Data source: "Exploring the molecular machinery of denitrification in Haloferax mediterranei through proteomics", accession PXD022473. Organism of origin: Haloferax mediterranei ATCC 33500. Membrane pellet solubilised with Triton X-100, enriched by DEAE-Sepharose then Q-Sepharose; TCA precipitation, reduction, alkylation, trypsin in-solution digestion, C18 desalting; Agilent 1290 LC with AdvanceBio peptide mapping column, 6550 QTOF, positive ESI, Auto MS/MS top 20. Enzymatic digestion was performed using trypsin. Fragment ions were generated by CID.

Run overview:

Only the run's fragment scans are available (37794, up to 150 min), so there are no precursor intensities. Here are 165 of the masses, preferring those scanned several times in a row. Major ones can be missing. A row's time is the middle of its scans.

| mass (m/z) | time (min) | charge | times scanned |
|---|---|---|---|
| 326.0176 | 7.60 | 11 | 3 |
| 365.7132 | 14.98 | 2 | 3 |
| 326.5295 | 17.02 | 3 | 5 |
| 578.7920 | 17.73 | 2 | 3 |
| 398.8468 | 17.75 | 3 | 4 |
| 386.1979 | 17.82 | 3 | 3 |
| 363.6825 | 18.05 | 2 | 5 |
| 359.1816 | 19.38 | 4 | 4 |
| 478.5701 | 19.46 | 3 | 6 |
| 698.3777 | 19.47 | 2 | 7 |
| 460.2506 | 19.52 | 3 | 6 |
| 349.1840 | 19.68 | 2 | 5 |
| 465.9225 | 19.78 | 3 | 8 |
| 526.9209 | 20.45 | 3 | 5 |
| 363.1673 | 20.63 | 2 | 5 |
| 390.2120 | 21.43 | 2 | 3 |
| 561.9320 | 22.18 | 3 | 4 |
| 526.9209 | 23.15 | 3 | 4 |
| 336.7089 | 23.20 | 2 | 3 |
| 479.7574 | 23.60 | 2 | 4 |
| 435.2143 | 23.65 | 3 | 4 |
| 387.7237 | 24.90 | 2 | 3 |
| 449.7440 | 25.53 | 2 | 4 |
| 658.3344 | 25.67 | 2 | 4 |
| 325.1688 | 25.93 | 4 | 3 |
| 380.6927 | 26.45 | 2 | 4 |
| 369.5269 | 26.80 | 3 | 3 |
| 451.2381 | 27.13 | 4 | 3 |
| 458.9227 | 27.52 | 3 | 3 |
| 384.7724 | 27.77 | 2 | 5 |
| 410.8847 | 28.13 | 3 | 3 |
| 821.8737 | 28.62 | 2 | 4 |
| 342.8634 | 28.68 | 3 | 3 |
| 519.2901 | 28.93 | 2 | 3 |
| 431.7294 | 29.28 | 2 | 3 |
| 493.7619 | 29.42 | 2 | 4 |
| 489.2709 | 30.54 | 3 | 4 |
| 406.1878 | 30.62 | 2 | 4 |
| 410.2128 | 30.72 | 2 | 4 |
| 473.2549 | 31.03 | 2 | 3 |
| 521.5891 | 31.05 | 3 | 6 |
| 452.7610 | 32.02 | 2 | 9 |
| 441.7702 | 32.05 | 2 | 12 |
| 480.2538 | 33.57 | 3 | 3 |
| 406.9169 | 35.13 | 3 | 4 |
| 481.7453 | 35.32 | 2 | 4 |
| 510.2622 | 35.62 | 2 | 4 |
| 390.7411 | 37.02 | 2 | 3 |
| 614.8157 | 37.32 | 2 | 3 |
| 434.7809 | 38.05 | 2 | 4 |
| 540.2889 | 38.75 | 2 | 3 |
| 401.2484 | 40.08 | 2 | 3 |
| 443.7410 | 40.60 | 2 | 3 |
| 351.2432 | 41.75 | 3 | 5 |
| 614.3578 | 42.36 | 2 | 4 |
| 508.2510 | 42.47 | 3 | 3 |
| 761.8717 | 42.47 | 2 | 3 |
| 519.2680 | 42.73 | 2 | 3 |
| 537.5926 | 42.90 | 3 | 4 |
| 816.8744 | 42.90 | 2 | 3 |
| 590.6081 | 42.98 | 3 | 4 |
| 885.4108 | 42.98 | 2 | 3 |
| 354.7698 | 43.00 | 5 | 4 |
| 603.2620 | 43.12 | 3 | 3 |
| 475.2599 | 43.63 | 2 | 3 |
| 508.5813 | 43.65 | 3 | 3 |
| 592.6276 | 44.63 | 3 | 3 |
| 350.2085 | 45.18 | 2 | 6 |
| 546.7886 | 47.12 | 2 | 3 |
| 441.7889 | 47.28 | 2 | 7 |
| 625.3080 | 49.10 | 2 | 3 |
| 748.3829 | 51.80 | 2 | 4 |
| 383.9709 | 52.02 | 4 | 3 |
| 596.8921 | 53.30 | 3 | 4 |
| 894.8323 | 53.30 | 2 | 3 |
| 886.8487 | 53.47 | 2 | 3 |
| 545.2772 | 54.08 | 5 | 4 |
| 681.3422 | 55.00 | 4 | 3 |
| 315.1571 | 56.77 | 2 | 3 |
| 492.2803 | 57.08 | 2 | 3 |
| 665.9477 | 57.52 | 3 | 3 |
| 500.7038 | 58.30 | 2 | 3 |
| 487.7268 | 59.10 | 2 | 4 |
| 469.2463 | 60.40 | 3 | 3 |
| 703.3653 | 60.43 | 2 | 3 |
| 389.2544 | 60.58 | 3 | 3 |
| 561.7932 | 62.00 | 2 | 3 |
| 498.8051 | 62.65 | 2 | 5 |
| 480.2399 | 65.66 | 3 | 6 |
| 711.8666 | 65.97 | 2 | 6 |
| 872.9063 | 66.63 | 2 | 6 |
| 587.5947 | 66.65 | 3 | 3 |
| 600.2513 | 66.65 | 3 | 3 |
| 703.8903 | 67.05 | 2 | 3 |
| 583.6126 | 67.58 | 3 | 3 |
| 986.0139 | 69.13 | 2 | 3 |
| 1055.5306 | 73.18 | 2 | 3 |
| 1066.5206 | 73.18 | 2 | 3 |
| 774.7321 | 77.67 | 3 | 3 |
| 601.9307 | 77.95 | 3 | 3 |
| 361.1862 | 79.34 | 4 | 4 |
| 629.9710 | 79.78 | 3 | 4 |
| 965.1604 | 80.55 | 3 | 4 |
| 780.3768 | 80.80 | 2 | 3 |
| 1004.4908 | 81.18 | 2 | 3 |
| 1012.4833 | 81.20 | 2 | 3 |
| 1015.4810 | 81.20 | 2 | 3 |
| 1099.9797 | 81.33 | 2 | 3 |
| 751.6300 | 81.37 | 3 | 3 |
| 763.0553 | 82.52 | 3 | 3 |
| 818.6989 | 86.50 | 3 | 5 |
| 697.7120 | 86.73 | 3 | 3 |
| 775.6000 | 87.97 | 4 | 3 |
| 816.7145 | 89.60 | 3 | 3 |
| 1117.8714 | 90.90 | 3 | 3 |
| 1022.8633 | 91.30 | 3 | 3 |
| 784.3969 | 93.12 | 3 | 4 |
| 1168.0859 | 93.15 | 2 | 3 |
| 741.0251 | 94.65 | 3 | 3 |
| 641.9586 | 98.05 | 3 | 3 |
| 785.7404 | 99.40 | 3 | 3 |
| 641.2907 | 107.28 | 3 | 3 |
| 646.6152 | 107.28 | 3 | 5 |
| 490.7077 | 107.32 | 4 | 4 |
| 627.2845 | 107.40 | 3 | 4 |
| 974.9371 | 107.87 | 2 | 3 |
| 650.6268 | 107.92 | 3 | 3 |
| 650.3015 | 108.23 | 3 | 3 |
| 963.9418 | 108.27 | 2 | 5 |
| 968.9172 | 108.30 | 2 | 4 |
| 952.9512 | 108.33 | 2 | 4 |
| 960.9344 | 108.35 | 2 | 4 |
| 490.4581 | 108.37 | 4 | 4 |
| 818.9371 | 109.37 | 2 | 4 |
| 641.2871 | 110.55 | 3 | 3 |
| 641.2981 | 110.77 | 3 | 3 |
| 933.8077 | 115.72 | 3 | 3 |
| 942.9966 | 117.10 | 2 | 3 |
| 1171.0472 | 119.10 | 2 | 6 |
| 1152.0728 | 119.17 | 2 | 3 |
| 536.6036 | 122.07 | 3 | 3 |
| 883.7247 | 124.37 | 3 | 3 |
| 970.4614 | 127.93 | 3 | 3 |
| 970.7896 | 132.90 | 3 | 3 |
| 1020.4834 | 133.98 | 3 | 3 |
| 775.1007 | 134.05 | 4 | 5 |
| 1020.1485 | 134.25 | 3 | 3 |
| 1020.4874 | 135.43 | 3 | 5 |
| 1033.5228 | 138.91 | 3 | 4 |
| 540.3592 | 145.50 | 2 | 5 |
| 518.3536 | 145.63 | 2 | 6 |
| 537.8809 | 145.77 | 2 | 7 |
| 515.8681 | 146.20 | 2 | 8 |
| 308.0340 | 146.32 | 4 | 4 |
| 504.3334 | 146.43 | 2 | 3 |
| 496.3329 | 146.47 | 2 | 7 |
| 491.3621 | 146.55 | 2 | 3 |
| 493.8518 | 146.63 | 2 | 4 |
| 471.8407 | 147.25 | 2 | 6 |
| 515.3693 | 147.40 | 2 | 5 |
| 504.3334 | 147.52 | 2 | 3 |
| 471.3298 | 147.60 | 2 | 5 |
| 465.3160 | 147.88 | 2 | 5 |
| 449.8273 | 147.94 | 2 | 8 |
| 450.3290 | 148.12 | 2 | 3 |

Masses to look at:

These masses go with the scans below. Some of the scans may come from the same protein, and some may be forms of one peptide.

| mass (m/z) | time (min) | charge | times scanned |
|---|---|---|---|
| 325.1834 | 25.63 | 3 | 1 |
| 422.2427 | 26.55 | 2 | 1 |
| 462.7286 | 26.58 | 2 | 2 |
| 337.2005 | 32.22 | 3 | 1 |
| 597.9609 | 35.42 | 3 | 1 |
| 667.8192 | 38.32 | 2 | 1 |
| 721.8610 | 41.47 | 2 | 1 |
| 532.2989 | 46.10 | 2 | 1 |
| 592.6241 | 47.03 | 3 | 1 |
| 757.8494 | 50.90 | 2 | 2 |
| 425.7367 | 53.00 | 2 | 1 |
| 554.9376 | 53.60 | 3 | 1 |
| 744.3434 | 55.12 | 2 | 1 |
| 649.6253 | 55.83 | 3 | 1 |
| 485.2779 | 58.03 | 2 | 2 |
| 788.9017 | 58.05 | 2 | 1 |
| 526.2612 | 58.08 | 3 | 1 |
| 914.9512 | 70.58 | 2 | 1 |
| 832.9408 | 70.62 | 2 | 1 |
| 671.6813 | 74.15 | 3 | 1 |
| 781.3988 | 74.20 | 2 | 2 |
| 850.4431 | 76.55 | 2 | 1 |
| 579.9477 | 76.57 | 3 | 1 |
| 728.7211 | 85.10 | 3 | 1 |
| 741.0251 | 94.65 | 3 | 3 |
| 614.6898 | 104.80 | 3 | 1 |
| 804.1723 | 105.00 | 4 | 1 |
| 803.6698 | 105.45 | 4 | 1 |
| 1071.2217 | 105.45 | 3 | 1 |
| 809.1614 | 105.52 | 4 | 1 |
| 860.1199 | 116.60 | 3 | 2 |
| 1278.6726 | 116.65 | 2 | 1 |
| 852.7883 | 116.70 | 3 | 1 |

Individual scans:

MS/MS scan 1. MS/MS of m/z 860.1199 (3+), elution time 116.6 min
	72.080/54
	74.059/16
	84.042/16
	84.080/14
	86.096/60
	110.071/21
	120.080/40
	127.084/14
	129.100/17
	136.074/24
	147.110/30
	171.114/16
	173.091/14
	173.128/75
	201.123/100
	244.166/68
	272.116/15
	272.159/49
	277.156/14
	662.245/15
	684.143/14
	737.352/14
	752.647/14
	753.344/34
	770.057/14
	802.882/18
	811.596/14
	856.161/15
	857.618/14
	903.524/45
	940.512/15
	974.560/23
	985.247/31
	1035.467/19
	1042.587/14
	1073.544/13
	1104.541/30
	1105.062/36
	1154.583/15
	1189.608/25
Fragment annotation:
y1: 147.110
y1 2+: 74.059
y2: 244.166
y9: 903.524
y10: 974.560
y22 2+: 1104.541
y24 2+: 1189.608
b2: 201.123
b3: 272.159
y1-H2O: 129.100
a2: 173.128
imm V: 72.080
imm K-NH3: 84.080
imm L/I: 86.096
imm F: 120.080
Best hit: TVAVGDGANDLPMLEVAGLSVGFVPK, carrying a sodium ion in place of a proton (+21.982 Da) at an undetermined site
Assignment confidence: 40%

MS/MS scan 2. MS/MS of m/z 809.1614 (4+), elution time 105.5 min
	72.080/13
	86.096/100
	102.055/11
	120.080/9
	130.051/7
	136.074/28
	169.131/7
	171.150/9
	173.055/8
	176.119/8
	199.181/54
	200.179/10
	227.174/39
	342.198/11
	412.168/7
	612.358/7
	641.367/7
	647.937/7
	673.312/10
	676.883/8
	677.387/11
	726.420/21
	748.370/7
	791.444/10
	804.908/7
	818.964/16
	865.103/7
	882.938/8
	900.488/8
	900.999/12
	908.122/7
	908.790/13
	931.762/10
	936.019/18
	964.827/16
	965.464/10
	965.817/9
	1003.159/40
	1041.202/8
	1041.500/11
Fragment annotation:
y11 2+: 612.358
y12 2+: 676.883
y13 2+: 726.420
y15 2+: 818.964
y16 2+: 900.488
y17 2+: 936.019
y24 3+: 908.122
y26 3+: 964.827
y27 3+: 1003.159
b2: 227.174
b3: 342.198
y5-NH3: 641.367
a2: 199.181
precursor-NH3 4+: 804.908
internal-DG: 173.055
imm V: 72.080
imm L/I: 86.096
imm E: 102.055
imm Y: 136.074
y12 2+ isotope: 677.387
Best hit: LLDGLEEELAEEAYGQVELRPGAAELIQR plus a sodium ion in place of a proton (+21.982 Da), site not determined
Assignment confidence: 40%

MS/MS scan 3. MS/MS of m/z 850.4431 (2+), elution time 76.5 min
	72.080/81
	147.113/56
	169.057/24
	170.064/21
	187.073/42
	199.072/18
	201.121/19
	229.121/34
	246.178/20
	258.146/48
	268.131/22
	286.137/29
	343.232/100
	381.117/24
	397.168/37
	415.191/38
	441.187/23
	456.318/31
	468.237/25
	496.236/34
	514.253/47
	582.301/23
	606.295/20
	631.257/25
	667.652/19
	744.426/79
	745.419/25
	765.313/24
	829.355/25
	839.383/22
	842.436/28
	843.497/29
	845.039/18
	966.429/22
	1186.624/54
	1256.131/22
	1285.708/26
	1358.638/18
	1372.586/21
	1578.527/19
Fragment annotation:
y1: 147.113
y2: 246.178
y3: 343.232
y4: 456.318
y7: 744.426
y8: 843.497
y11: 1186.624
y12: 1285.708
b2: 187.073
b3: 286.137
b5: 514.253
b3-H2O: 268.131
b4-H2O: 397.168
b5-H2O: 496.236
b8-H2O: 839.383
a3: 258.146
internal-SL: 201.121
imm V: 72.080
Best hit: EGVEVDDIVSNSLPVK
Assignment confidence: 99%

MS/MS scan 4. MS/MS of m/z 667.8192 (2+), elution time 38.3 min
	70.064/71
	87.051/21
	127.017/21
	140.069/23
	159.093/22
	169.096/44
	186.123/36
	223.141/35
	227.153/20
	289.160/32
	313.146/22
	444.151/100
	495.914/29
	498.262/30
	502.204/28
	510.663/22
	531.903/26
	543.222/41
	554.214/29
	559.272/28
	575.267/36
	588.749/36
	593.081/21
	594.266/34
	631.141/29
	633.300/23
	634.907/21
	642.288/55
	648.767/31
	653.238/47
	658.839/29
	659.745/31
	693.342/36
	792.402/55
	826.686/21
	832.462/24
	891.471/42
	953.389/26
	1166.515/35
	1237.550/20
Fragment annotation:
y2: 289.160
y5: 594.266
y6: 693.342
y7: 792.402
y8: 891.471
y10: 1166.515
y11: 1237.550
b2: 169.096
b4: 444.151
b5: 543.222
b6: 642.288
imm P: 70.064
Best hit: PAC[Carbamidomethyl]DVVVSSMNR
Assignment confidence: 99%

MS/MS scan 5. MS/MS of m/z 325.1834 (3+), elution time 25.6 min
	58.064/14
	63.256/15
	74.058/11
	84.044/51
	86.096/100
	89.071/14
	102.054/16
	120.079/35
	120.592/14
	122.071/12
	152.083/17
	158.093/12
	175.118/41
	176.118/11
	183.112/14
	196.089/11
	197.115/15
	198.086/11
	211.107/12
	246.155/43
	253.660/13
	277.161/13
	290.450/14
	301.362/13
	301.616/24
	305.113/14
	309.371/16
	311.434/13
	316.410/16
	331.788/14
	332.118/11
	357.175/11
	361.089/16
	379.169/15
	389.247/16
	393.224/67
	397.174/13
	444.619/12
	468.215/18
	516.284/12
Fragment annotation:
y1: 175.118
y2: 246.155
y3: 393.224
y3 2+: 197.115
y4 2+: 253.660
b5: 468.215
y1-NH3: 158.093
b4-H2O: 379.169
imm T: 74.058
imm L/I: 86.096
imm F: 120.079
Best hit: TSHAAIFAR
Assignment confidence: 90%

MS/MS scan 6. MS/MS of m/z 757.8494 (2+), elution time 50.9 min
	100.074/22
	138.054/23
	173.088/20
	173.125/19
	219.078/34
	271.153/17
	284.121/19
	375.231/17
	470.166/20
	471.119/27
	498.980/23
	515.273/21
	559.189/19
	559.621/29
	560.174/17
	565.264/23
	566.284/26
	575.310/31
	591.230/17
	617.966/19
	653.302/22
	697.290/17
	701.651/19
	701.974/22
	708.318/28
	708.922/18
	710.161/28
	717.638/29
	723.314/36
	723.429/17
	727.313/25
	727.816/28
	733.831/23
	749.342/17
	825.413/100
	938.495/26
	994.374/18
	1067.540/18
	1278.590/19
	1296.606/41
Fragment annotation:
y3: 375.231
y5: 575.310
y7: 825.413
y8: 938.495
y9: 1067.540
y11: 1296.606
b2: 219.078
y11-H2O: 1278.590
b5-H2O: 559.189
b5-NH3: 560.174
b9-NH3: 994.374
precursor-NH3 2+: 749.342
Best hit: AM[Oxidation]NDEISYAESLR
Assignment confidence: 99%

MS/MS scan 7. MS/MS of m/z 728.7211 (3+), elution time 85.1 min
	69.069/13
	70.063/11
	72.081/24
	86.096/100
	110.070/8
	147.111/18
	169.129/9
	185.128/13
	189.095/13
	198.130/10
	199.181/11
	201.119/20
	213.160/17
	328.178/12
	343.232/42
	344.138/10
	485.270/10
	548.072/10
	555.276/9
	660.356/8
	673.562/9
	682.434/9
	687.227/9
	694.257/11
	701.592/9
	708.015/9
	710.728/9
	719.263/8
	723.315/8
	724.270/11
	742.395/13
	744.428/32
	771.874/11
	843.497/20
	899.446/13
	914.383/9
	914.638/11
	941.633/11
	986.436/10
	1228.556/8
Fragment annotation:
y1: 147.111
y3: 343.232
y7: 744.428
y8: 843.497
b2: 185.128
b4: 485.270
b8: 899.446
b11: 1228.556
internal-IV: 213.160
imm P: 70.063
imm V: 72.081
imm L/I: 86.096
Best hit: ALEK[Carbamyl]EGVEVDDIVSNSLPVK
Assignment confidence: 35%

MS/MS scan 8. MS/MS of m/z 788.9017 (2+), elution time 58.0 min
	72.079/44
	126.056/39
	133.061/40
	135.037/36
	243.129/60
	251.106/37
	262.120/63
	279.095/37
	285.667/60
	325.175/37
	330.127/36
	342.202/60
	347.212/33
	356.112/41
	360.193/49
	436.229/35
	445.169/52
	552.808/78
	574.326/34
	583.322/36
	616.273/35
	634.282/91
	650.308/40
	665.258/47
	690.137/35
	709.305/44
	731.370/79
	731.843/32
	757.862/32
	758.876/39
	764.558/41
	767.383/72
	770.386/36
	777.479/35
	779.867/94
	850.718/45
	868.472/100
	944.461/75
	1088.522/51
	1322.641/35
Fragment annotation:
y4: 436.229
y8: 868.472
y10 2+: 552.808
y13 2+: 731.370
b2: 279.095
b6: 709.305
a2: 251.106
precursor-H2O 2+: 779.867
internal-GGF: 262.120
imm V: 72.079
Best hit: DYGHHVAIFTGGFR
Assignment confidence: 90%

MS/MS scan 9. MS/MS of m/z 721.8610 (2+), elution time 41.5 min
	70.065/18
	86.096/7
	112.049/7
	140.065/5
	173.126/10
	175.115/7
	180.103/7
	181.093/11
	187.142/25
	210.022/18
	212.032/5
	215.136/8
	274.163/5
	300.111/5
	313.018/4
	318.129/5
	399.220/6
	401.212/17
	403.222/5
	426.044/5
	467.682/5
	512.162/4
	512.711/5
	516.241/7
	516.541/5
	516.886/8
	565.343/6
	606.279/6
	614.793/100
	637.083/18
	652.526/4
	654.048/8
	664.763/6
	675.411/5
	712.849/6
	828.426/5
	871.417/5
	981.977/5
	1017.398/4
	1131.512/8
Fragment annotation:
y1: 175.115
y3: 401.212
y4: 516.241
y7: 828.426
y10: 1131.512
y11 2+: 614.793
b2: 215.136
b4: 399.220
y11-NH3 2+: 606.279
a2: 187.142
precursor-H2O 2+: 712.849
imm P: 70.065
imm L/I: 86.096
Best hit: LTPSDTAQLDPER
Assignment confidence: 99%

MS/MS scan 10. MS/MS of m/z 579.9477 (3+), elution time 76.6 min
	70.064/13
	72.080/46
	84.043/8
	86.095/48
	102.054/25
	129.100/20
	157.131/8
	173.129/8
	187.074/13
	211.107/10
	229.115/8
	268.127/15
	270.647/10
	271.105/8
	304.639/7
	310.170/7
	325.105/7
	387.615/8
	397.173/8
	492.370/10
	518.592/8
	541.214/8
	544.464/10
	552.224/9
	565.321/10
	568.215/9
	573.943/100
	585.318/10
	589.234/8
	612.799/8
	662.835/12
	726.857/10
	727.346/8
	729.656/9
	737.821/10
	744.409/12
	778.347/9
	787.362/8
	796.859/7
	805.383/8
Fragment annotation: -
Best hit: no reliable match

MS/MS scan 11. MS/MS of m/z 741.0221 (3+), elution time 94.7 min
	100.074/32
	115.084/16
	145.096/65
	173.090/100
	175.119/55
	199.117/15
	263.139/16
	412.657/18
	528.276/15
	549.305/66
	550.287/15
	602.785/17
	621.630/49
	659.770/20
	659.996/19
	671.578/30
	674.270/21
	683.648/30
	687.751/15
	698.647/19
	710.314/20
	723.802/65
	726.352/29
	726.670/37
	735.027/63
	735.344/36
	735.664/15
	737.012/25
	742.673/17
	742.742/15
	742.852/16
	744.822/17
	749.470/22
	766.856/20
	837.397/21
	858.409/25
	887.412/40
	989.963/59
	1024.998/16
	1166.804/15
Fragment annotation: -
Best hit: no confident match

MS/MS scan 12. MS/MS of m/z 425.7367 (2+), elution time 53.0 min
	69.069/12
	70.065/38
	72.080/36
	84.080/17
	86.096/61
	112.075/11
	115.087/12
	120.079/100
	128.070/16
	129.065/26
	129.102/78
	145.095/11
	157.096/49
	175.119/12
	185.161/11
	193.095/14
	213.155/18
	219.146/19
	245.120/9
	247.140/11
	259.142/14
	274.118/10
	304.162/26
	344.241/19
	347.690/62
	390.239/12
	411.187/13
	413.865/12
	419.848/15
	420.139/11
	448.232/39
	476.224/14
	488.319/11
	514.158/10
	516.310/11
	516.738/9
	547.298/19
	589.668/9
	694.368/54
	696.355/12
Fragment annotation:
y1: 175.119
y3: 448.232
y4: 547.298
y5: 694.368
y5 2+: 347.690
b2: 157.096
b3: 304.162
b5: 516.310
a2: 129.102
a5: 488.319
internal-VF: 247.140
internal-LC[Carbamidomethyl]: 274.118
imm V: 72.080
imm L/I: 86.096
imm F: 120.079
Best hit: GVFVLC[Carbamidomethyl]R
Assignment confidence: 99%

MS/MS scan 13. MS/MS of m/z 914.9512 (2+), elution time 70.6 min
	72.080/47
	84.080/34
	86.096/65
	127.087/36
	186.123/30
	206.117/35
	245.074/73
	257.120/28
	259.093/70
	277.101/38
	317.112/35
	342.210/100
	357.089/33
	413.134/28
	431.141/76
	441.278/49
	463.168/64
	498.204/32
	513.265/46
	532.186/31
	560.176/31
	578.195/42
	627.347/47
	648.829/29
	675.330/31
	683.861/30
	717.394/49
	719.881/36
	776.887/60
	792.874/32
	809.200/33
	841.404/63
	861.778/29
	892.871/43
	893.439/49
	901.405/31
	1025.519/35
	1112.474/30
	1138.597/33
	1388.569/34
Fragment annotation:
y2: 277.101
y4: 463.168
y5: 578.195
y10: 1112.474
y12: 1388.569
b3: 342.210
b4: 441.278
b6: 717.394
b9: 1025.519
b9 2+: 513.265
b10: 1138.597
b12 2+: 683.861
b14 2+: 776.887
b15 2+: 841.404
y2-H2O: 259.093
y5-H2O: 560.176
a2: 186.123
internal-DE: 245.074
internal-DADE: 431.141
imm V: 72.080
imm K-NH3: 84.080
imm L/I: 86.096
Best hit: [Carbamyl]-LGKVFEGHNILDADEE
Assignment confidence: 70%
Lower-ranked matches: LGK[Carbamyl]VFEGHNILDADEE (confidence 15%)
The peaks do not settle the modification site.

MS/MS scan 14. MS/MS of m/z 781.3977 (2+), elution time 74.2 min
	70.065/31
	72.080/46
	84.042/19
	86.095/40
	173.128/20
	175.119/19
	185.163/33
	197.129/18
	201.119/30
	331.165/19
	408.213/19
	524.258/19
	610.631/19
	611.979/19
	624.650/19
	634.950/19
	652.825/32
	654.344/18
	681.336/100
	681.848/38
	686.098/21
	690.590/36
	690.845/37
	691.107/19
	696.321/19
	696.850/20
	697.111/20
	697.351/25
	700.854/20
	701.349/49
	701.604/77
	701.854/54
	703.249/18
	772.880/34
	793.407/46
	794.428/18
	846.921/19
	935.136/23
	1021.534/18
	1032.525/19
Fragment annotation:
y1: 175.119
y6: 793.407
y8: 1021.534
y11 2+: 652.825
y12 2+: 681.336
a2: 173.128
precursor-NH3 2+: 772.880
imm P: 70.065
imm L/I: 86.095
Best hit: SLGPDADLFETQIR
Assignment confidence: 80%

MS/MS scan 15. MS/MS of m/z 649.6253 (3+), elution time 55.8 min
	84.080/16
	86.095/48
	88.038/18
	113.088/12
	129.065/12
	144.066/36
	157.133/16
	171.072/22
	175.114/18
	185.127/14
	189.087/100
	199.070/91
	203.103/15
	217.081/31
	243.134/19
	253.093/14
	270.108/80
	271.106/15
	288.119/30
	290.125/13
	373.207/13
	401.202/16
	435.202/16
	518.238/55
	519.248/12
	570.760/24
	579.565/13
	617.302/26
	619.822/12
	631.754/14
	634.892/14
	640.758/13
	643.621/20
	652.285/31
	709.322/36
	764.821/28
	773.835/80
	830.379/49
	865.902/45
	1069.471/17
Fragment annotation:
y4: 518.238
y5: 617.302
y7 2+: 435.202
y9: 1069.471
y10 2+: 570.760
y11 2+: 652.285
y12 2+: 709.322
y13 2+: 773.835
y14 2+: 830.379
y15 2+: 865.902
b2: 217.081
b3: 288.119
b4: 401.202
y13-H2O 2+: 764.821
b2-H2O: 199.070
b3-H2O: 270.108
a1: 88.038
a2: 189.087
a4: 373.207
precursor-H2O 3+: 643.621
internal-AL-CO: 157.133
internal-AL: 185.127
internal-LE: 243.134
internal-HD: 253.093
imm L/I: 86.095
Best hit: DTALENYAAEHDVPMDR
Assignment confidence: 99%

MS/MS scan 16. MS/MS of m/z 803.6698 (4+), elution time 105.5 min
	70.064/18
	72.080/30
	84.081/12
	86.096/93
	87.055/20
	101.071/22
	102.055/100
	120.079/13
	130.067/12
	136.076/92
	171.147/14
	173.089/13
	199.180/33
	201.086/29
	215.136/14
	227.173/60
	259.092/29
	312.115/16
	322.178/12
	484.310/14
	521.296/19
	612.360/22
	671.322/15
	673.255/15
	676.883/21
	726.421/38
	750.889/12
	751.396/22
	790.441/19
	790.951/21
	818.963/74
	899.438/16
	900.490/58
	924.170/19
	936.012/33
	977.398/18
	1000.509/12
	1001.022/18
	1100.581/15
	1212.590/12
Fragment annotation:
y11 2+: 612.360
y12 2+: 676.883
y13 2+: 726.421
y14 2+: 790.441
y15 2+: 818.963
y16 2+: 900.490
y17 2+: 936.012
y20 2+: 1100.581
b2: 227.173
b8: 899.438
b11: 1212.590
a2: 199.180
internal-AE: 201.086
internal-EE: 259.092
imm P: 70.064
imm V: 72.080
imm L/I: 86.096
imm Q: 101.071
imm E: 102.055
imm Y: 136.076
Best hit: LLDGLEEELAEEAYGQVELRPGAAELIQR
Assignment confidence: 90%

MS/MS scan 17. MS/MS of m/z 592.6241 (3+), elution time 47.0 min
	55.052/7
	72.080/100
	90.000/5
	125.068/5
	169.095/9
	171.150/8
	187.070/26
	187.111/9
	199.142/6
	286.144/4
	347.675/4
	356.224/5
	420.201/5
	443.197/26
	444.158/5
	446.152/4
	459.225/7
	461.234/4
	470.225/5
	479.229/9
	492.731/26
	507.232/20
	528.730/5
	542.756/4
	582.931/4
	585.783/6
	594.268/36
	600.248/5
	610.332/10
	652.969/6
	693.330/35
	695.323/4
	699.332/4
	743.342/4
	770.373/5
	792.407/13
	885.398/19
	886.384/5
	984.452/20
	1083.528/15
Compared with scan 4, the neutral mass is about 441.23 Da heavier. Shared peaks include that scan's y5, y6 and y7. Shifted by that mass: that scan's b2 to 610.332 (b6 here), b4 to 885.398 (b8 here), b5 to 984.452 (b9 here), b6 to 1083.528 (b10 here).
Fragment annotation:
y3: 420.201
y4: 507.232
y5: 594.268
y6: 693.330
y7: 792.407
b2: 187.070
b3: 286.144
b6: 610.332
b7: 770.373
b8: 885.398
b8 2+: 443.197
b9: 984.452
b9 2+: 492.731
b10: 1083.528
internal-VV-CO: 171.150
internal-VV: 199.142
internal-PAC[Carbamidomethyl]D: 444.158
imm V: 72.080
Best hit: DAVRPAC[Carbamidomethyl]DVVVSSMNR
Assignment confidence: 99%

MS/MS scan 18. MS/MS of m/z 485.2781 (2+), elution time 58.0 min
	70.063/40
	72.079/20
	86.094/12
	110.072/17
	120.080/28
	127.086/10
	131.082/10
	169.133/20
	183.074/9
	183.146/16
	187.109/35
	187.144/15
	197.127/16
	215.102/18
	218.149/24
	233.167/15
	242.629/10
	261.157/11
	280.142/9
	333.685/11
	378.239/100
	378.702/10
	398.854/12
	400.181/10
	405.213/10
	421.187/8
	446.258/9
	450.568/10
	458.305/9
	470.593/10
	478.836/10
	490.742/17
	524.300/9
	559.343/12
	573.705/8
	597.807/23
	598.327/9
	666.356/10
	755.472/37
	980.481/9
Fragment annotation:
y2: 218.149
y4: 446.258
y5: 559.343
y7: 755.472
y7 2+: 378.239
b2: 215.102
b5: 524.300
a2: 187.109
internal-VP-CO: 169.133
internal-VP: 197.127
imm P: 70.063
imm V: 72.079
imm L/I: 86.094
Best hit: DVPVLLDAK
Assignment confidence: 85%

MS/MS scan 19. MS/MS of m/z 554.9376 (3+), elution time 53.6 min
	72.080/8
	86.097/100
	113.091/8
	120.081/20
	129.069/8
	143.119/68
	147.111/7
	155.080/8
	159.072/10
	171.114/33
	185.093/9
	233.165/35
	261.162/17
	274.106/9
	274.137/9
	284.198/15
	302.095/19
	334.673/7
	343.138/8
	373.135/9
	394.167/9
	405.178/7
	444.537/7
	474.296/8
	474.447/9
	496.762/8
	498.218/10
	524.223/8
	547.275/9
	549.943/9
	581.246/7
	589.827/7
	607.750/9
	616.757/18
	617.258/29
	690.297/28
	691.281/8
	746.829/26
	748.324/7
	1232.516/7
Fragment annotation:
y1: 147.111
y10 2+: 581.246
y11: 1232.516
y11 2+: 616.757
y12 2+: 690.297
y13 2+: 746.829
b2: 171.114
b3: 284.198
y11-H2O 2+: 607.750
a2: 143.119
internal-IF-CO: 233.165
internal-IF: 261.162
internal-EDQ: 373.135
internal-FAGE: 405.178
imm L/I: 86.097
imm F: 120.081
Best hit: GIIFAGEDQGEHFDK
Assignment confidence: 90%

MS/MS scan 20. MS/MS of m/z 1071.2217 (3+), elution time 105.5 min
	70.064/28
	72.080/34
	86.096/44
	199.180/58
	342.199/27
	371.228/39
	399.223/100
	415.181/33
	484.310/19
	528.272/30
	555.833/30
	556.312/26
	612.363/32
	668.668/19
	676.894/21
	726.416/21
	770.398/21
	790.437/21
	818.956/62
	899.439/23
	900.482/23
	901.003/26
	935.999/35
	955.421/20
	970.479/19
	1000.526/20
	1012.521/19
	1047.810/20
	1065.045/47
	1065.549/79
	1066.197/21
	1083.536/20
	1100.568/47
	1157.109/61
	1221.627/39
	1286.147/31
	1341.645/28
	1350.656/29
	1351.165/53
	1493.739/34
The same neutral mass as scan 16, in a different charge state and at about the same time. Shared peaks include scan 16's y11 2+, y12 2+, y13 2+, y14 2+, y15 2+, y16 2+, y17 2+ and y20 2+.
Fragment annotation:
y10 2+: 555.833
y11 2+: 612.363
y12 2+: 676.894
y13 2+: 726.416
y14 2+: 790.437
y15 2+: 818.956
y16 2+: 900.482
y17 2+: 935.999
y18 2+: 1000.526
y19 2+: 1065.045
y20 2+: 1100.568
y21 2+: 1157.109
y22 2+: 1221.627
y23 2+: 1286.147
y24 2+: 1350.656
b3: 342.199
b4: 399.223
b7: 770.398
b8: 899.439
b9: 1012.521
b10: 1083.536
b12: 1341.645
a2: 199.180
a4: 371.228
precursor-NH3 3+: 1065.549
internal-DGLE: 415.181
imm P: 70.064
imm V: 72.080
imm L/I: 86.096
y24 2+ isotope: 1351.165
Best hit: LLDGLEEELAEEAYGQVELRPGAAELIQR
Assignment confidence: 99%

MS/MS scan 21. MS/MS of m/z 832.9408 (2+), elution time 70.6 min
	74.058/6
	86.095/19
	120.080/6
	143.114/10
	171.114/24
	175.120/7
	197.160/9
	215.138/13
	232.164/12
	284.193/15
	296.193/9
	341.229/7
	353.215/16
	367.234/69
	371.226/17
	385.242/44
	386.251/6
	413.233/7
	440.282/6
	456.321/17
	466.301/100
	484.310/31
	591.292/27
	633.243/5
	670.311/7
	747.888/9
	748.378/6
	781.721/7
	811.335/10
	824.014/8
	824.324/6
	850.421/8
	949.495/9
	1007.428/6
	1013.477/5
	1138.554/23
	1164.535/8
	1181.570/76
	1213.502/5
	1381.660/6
Fragment annotation: -
Best hit: no confident match

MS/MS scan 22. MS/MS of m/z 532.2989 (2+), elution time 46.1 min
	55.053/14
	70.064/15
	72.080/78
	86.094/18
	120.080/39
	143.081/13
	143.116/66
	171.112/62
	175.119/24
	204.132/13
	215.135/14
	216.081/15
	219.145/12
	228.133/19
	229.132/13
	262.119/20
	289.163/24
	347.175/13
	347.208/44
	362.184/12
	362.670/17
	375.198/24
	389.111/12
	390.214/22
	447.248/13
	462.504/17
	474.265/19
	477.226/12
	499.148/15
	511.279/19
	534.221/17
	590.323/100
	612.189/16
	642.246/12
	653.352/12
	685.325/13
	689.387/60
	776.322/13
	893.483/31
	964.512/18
Fragment annotation:
y1: 175.119
y3: 289.163
y4: 390.214
y6: 590.323
y7: 689.387
y9: 893.483
y9 2+: 447.248
y10: 964.512
b2: 171.112
b3: 228.133
b4: 375.198
b5: 474.265
a2: 143.116
a4: 347.208
imm V: 72.080
imm F: 120.080
Best hit: VAGFVTVTGGR
Assignment confidence: 99%

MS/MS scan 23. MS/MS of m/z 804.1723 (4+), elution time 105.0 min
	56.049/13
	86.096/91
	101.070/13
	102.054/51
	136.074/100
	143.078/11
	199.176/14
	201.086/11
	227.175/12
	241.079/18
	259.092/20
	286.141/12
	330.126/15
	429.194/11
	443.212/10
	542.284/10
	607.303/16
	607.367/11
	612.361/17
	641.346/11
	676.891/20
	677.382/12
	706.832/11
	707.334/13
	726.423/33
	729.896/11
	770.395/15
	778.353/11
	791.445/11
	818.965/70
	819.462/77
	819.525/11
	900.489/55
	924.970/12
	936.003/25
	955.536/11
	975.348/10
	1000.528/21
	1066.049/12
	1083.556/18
Fragment annotation:
y11 2+: 612.361
y12 2+: 676.891
y13 2+: 726.423
y15 2+: 818.965
y16 2+: 900.489
y17 2+: 936.003
y18 2+: 1000.528
b2: 227.175
b6: 641.346
b7: 770.395
b10: 1083.556
internal-AE: 201.086
internal-EE: 259.092
internal-LDG: 286.141
internal-GLEE: 429.194
internal-EELA: 443.212
imm L/I: 86.096
imm Q: 101.070
imm E: 102.054
imm Y: 136.074
y15 2+ isotope: 819.462
Best hit: LLDGLEEELAEEAYGQVELRPGAAELIQR picked at isotope +2
Assignment confidence: 90%

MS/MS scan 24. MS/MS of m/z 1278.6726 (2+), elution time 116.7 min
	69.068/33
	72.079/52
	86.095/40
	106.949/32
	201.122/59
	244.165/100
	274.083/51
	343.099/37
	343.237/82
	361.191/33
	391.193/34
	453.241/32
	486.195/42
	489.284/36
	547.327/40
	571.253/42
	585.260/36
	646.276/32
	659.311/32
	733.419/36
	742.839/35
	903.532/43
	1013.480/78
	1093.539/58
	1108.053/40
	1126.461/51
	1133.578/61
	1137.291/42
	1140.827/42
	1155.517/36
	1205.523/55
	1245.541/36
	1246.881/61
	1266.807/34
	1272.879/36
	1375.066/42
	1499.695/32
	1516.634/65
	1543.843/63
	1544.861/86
Fragment annotation:
y2: 244.165
y3: 343.237
y5: 547.327
y7: 733.419
y9: 903.532
y15: 1543.843
y22 2+: 1093.539
b2: 201.122
b11: 1013.480
internal-SVGF: 391.193
imm V: 72.079
imm L/I: 86.095
Best hit: TVAVGDGANDLPMLEVAGLSVGFVPK
Assignment confidence: 90%

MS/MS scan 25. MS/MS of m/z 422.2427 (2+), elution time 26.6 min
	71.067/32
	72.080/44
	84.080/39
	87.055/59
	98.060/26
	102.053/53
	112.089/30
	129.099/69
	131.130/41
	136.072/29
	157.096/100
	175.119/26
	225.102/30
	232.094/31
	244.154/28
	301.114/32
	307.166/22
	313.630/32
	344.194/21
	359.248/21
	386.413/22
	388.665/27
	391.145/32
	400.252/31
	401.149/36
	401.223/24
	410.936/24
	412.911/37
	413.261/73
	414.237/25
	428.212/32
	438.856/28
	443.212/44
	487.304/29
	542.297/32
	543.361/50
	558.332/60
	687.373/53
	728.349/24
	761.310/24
Fragment annotation:
y1: 175.119
y4: 487.304
y4 2+: 244.154
y5: 558.332
y6: 687.373
y6 2+: 344.194
b2: 157.096
b5: 428.212
imm V: 72.080
Best hit: GVEAALQR
Assignment confidence: 90%

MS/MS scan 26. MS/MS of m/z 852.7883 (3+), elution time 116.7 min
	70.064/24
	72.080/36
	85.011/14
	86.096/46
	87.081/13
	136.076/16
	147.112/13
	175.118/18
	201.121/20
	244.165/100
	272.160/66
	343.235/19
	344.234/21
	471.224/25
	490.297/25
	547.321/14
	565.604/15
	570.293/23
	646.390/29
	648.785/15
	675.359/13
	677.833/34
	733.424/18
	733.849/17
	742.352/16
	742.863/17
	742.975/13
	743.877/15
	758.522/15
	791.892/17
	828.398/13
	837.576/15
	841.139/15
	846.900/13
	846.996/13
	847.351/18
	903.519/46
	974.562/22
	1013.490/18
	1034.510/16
The same neutral mass as scan 24, at another charge and at about the same time. Shared peaks include that scan's b2, b11, y2, y3, y5, y7 and y9.
Fragment annotation:
y1: 147.112
y2: 244.165
y3: 343.235
y4: 490.297
y5: 547.321
y6: 646.390
y7: 733.424
y9: 903.519
y10: 974.562
b2: 201.121
b3: 272.160
b11: 1013.490
internal-PMLE: 471.224
internal-PMLEV: 570.293
imm P: 70.064
imm V: 72.080
imm L/I: 86.096
Best hit: TVAVGDGANDLPMLEVAGLSVGFVPK
Assignment confidence: 90%

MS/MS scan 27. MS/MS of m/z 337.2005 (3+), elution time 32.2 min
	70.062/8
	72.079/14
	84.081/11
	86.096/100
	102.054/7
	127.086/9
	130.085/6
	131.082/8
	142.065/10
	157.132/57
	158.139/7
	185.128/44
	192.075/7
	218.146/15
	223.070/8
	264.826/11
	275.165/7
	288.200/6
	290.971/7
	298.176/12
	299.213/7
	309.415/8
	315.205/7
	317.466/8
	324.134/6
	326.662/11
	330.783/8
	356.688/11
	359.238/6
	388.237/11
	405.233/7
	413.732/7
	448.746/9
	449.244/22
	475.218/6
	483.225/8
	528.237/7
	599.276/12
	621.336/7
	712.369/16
Fragment annotation:
y4: 528.237
y5: 599.276
y6: 712.369
y6 2+: 356.688
y8 2+: 448.746
b2: 185.128
y1-NH3: 130.085
a2: 157.132
imm K-NH3: 84.081
imm L/I: 86.096
imm E: 102.054
Best hit: LALIAHDEK
Assignment confidence: 90%

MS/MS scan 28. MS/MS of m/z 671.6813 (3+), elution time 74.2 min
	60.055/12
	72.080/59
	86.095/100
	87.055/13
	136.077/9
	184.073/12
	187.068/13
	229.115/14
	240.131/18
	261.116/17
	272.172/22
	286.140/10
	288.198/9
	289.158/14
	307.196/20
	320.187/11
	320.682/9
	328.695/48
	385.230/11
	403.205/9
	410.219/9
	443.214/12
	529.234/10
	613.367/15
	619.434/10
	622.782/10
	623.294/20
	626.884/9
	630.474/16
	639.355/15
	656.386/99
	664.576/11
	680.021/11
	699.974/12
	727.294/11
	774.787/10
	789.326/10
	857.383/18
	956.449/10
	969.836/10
Fragment annotation:
y3: 289.158
y6: 656.386
y6 2+: 328.695
y7 2+: 385.230
b2: 187.068
b3: 286.140
b8: 857.383
b9: 956.449
y6-NH3: 639.355
y6-NH3 2+: 320.187
internal-VE: 229.115
imm V: 72.080
imm L/I: 86.095
imm N: 87.055
Best hit: EGVEVDDIVSNSLPVK[Carbamyl]GGR
Assignment confidence: 40%

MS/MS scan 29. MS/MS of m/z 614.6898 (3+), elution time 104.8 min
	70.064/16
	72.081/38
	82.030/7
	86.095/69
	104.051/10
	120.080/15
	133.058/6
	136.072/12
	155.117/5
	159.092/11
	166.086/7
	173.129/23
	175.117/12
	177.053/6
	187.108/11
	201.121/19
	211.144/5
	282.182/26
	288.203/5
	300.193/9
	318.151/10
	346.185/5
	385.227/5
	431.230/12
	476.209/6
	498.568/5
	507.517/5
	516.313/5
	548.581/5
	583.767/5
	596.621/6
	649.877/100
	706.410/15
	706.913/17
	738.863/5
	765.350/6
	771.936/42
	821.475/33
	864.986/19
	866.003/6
Fragment annotation:
y1: 175.117
y11 2+: 649.877
y12 2+: 706.410
y13 2+: 771.936
y14 2+: 821.475
y15 2+: 864.986
b2: 201.121
b3: 300.193
b4: 431.230
b3-H2O: 282.182
a2: 173.129
internal-SV: 187.108
internal-LP: 211.144
imm P: 70.064
imm V: 72.081
imm L/I: 86.095
imm M: 104.051
y12 2+ isotope: 706.913
Best hit: LSVMLPLVSTVEELRR
Assignment confidence: 90%

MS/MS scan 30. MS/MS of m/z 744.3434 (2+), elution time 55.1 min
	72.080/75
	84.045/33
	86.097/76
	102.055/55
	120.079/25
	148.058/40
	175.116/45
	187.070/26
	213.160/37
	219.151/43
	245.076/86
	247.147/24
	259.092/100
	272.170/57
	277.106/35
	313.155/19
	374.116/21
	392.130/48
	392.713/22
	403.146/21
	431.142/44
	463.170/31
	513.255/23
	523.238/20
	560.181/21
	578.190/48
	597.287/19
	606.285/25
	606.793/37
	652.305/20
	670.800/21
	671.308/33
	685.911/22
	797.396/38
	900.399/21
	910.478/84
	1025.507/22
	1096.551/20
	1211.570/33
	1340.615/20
Fragment annotation:
y1: 148.058
y2: 277.106
y3: 392.130
y4: 463.170
y5: 578.190
b2: 247.147
b7: 797.396
b8: 910.478
b9: 1025.507
b9 2+: 513.255
b10: 1096.551
b11: 1211.570
b11 2+: 606.285
b12: 1340.615
b12 2+: 670.800
y2-H2O: 259.092
y3-H2O: 374.116
y5-H2O: 560.181
y8-H2O: 900.399
b11-H2O 2+: 597.287
a2: 219.151
internal-EG: 187.070
internal-DE: 245.076
internal-DADE: 431.142
imm V: 72.080
imm E-H2O: 84.045
imm L/I: 86.097
imm E: 102.055
imm F: 120.079
b12 2+ isotope: 671.308
Best hit: VFEGHNILDADEE
Assignment confidence: 99%

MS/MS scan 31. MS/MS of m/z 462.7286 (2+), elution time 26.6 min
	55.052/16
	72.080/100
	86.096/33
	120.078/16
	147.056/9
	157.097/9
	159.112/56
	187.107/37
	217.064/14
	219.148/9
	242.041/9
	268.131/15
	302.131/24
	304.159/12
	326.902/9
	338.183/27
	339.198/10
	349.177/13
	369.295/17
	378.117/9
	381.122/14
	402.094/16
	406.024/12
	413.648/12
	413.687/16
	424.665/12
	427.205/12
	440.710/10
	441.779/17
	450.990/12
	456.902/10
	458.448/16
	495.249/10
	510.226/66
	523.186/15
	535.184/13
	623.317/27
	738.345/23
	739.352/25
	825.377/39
Fragment annotation:
y2: 338.183
y4: 510.226
y5: 623.317
y6: 738.345
y7: 825.377
b2: 187.107
b3: 302.131
a2: 159.112
imm V: 72.080
imm L/I: 86.096
Best hit: VSDLGDYR
Assignment confidence: 99%

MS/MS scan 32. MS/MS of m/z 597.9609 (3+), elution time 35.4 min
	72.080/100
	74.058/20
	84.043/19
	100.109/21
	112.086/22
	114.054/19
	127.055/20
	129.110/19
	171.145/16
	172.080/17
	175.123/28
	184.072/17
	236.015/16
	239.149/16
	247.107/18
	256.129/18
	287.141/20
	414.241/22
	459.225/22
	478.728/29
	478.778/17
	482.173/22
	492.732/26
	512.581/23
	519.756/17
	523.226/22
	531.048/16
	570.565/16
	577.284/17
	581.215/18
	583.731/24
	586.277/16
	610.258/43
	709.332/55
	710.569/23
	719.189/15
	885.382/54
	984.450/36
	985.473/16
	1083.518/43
Relative to scan 17, this peptide measures about 16.01 Da heavier. Shared peaks include that scan's b8, b9, b9 2+ and b10. Shifted by that mass: that scan's y6 to 709.332.
Fragment annotation:
y4: 523.226
y5: 610.258
y6: 709.332
b8: 885.382
b9: 984.450
b9 2+: 492.732
b10: 1083.518
y4-CH4SO: 459.225
imm V: 72.080
imm R-NH3: 112.086
Best hit: DAVRPAC[Carbamidomethyl]DVVVSSM[Oxidation]NR
Assignment confidence: 90%

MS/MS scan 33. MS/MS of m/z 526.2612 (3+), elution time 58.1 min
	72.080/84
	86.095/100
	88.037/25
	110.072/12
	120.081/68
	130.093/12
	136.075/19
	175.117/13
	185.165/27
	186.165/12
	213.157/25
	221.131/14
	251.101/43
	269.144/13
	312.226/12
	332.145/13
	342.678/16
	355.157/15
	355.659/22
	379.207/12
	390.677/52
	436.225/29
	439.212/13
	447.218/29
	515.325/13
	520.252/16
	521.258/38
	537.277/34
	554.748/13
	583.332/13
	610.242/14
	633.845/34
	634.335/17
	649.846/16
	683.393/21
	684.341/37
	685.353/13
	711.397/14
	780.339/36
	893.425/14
Fragment annotation:
y1: 175.117
y3: 379.207
y4: 436.225
y5: 537.277
y5 2+: 269.144
y6: 684.341
y6 2+: 342.678
y12 2+: 649.846
b5: 610.242
b6 2+: 355.157
b7: 780.339
b7 2+: 390.677
b8: 893.425
b8 2+: 447.218
a2: 251.101
precursor-H2O 3+: 520.252
internal-GHH: 332.145
imm V: 72.080
imm L/I: 86.095
imm H: 110.072
imm F: 120.081
imm Y: 136.075
Best hit: DYGHHVAIFTGGFR
Assignment confidence: 99%

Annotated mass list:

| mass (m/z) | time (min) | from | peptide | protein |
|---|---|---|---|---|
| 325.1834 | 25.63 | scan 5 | TSHAAIFAR | ptsI |
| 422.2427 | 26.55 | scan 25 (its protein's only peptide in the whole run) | GVEAALQR | serB (rests on one peptide) |
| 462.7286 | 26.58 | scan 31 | VSDLGDYR | ptsI |
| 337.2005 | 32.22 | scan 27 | LALIAHDEK | mgsA |
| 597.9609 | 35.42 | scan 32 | DAVRPAC[Carbamidomethyl]DVVVSSM[Oxidation]NR | serB |
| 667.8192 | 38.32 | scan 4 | PAC[Carbamidomethyl]DVVVSSMNR | serB |
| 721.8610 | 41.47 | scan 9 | LTPSDTAQLDPER | ptsI |
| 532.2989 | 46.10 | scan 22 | VAGFVTVTGGR | ptsI |
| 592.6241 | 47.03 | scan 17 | DAVRPAC[Carbamidomethyl]DVVVSSMNR | serB |
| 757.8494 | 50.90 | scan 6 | AM[Oxidation]NDEISYAESLR | serB |
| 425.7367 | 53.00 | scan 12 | GVFVLC[Carbamidomethyl]R | pyrF |
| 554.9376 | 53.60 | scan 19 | GIIFAGEDQGEHFDK | pyrF |
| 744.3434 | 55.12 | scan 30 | VFEGHNILDADEE | serB |
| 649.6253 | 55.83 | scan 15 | DTALENYAAEHDVPMDR | serB |
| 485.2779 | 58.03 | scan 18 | DVPVLLDAK | pyrF |
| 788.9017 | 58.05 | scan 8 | DYGHHVAIFTGGFR | serB |
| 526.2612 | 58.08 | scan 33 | DYGHHVAIFTGGFR | serB |
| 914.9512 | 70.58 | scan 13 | [Carbamyl]-LGKVFEGHNILDADEE (site uncertain) | serB |
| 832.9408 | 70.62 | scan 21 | unknown | - |
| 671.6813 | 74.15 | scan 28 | EGVEVDDIVSNSLPVK[Carbamyl]GGR (only a guess) | serB, if the peptide is right |
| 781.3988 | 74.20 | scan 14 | SLGPDADLFETQIR (uncertain) | ptsI, if the peptide is right |
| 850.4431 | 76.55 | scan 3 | EGVEVDDIVSNSLPVK | serB |
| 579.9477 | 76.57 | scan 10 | unknown | - |
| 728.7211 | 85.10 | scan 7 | ALEK[Carbamyl]EGVEVDDIVSNSLPVK (only a guess) | serB, if the peptide is right |
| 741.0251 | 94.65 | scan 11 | unknown | - |
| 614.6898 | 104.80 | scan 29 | LSVMLPLVSTVEELRR | ptsI |
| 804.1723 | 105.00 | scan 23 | LLDGLEEELAEEAYGQVELRPGAAELIQR picked at isotope +2 | serB |
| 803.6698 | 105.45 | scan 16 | LLDGLEEELAEEAYGQVELRPGAAELIQR | serB |
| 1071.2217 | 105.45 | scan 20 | LLDGLEEELAEEAYGQVELRPGAAELIQR | serB |
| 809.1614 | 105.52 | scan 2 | LLDGLEEELAEEAYGQVELRPGAAELIQR with a sodium ion in place of a proton (+21.982 Da); the site is not settled (only a guess) | serB, if the peptide is right |
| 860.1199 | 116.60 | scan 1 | TVAVGDGANDLPMLEVAGLSVGFVPK plus a sodium ion in place of a proton (+21.982 Da), site not determined (only a guess) | serB, if the peptide is right |
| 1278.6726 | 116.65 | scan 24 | TVAVGDGANDLPMLEVAGLSVGFVPK | serB |
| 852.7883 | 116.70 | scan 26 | TVAVGDGANDLPMLEVAGLSVGFVPK | serB |

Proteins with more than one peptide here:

- Scans 3, 4, 6, 8, 13, 15, 16, 17, 20, 23, 24, 26, 30, 32 and 33: 10 peptides of phosphoserine phosphatase (serB, I3R8R1). These scans cover residues 38-50, 55-83, 86-99, 109-124 and 142-216 of its 216 residues. Scans 1, 2, 7 and 28 may belong here too.
- Scans 5, 9, 22, 29 and 31: 5 peptides of Phosphoenolpyruvate-protein phosphotransferase (ptsI, I3R4V7). These scans cover residues 165-197, 383-398 and 466-473 of its 565 residues. Scan 14 may belong here too.
- Scans 12, 18 and 19: 3 peptides of Orotidine 5'-phosphate decarboxylase (pyrF, A0A059TPJ0). These scans cover residues 115-123, 165-171 and 264-278 of its 295 residues.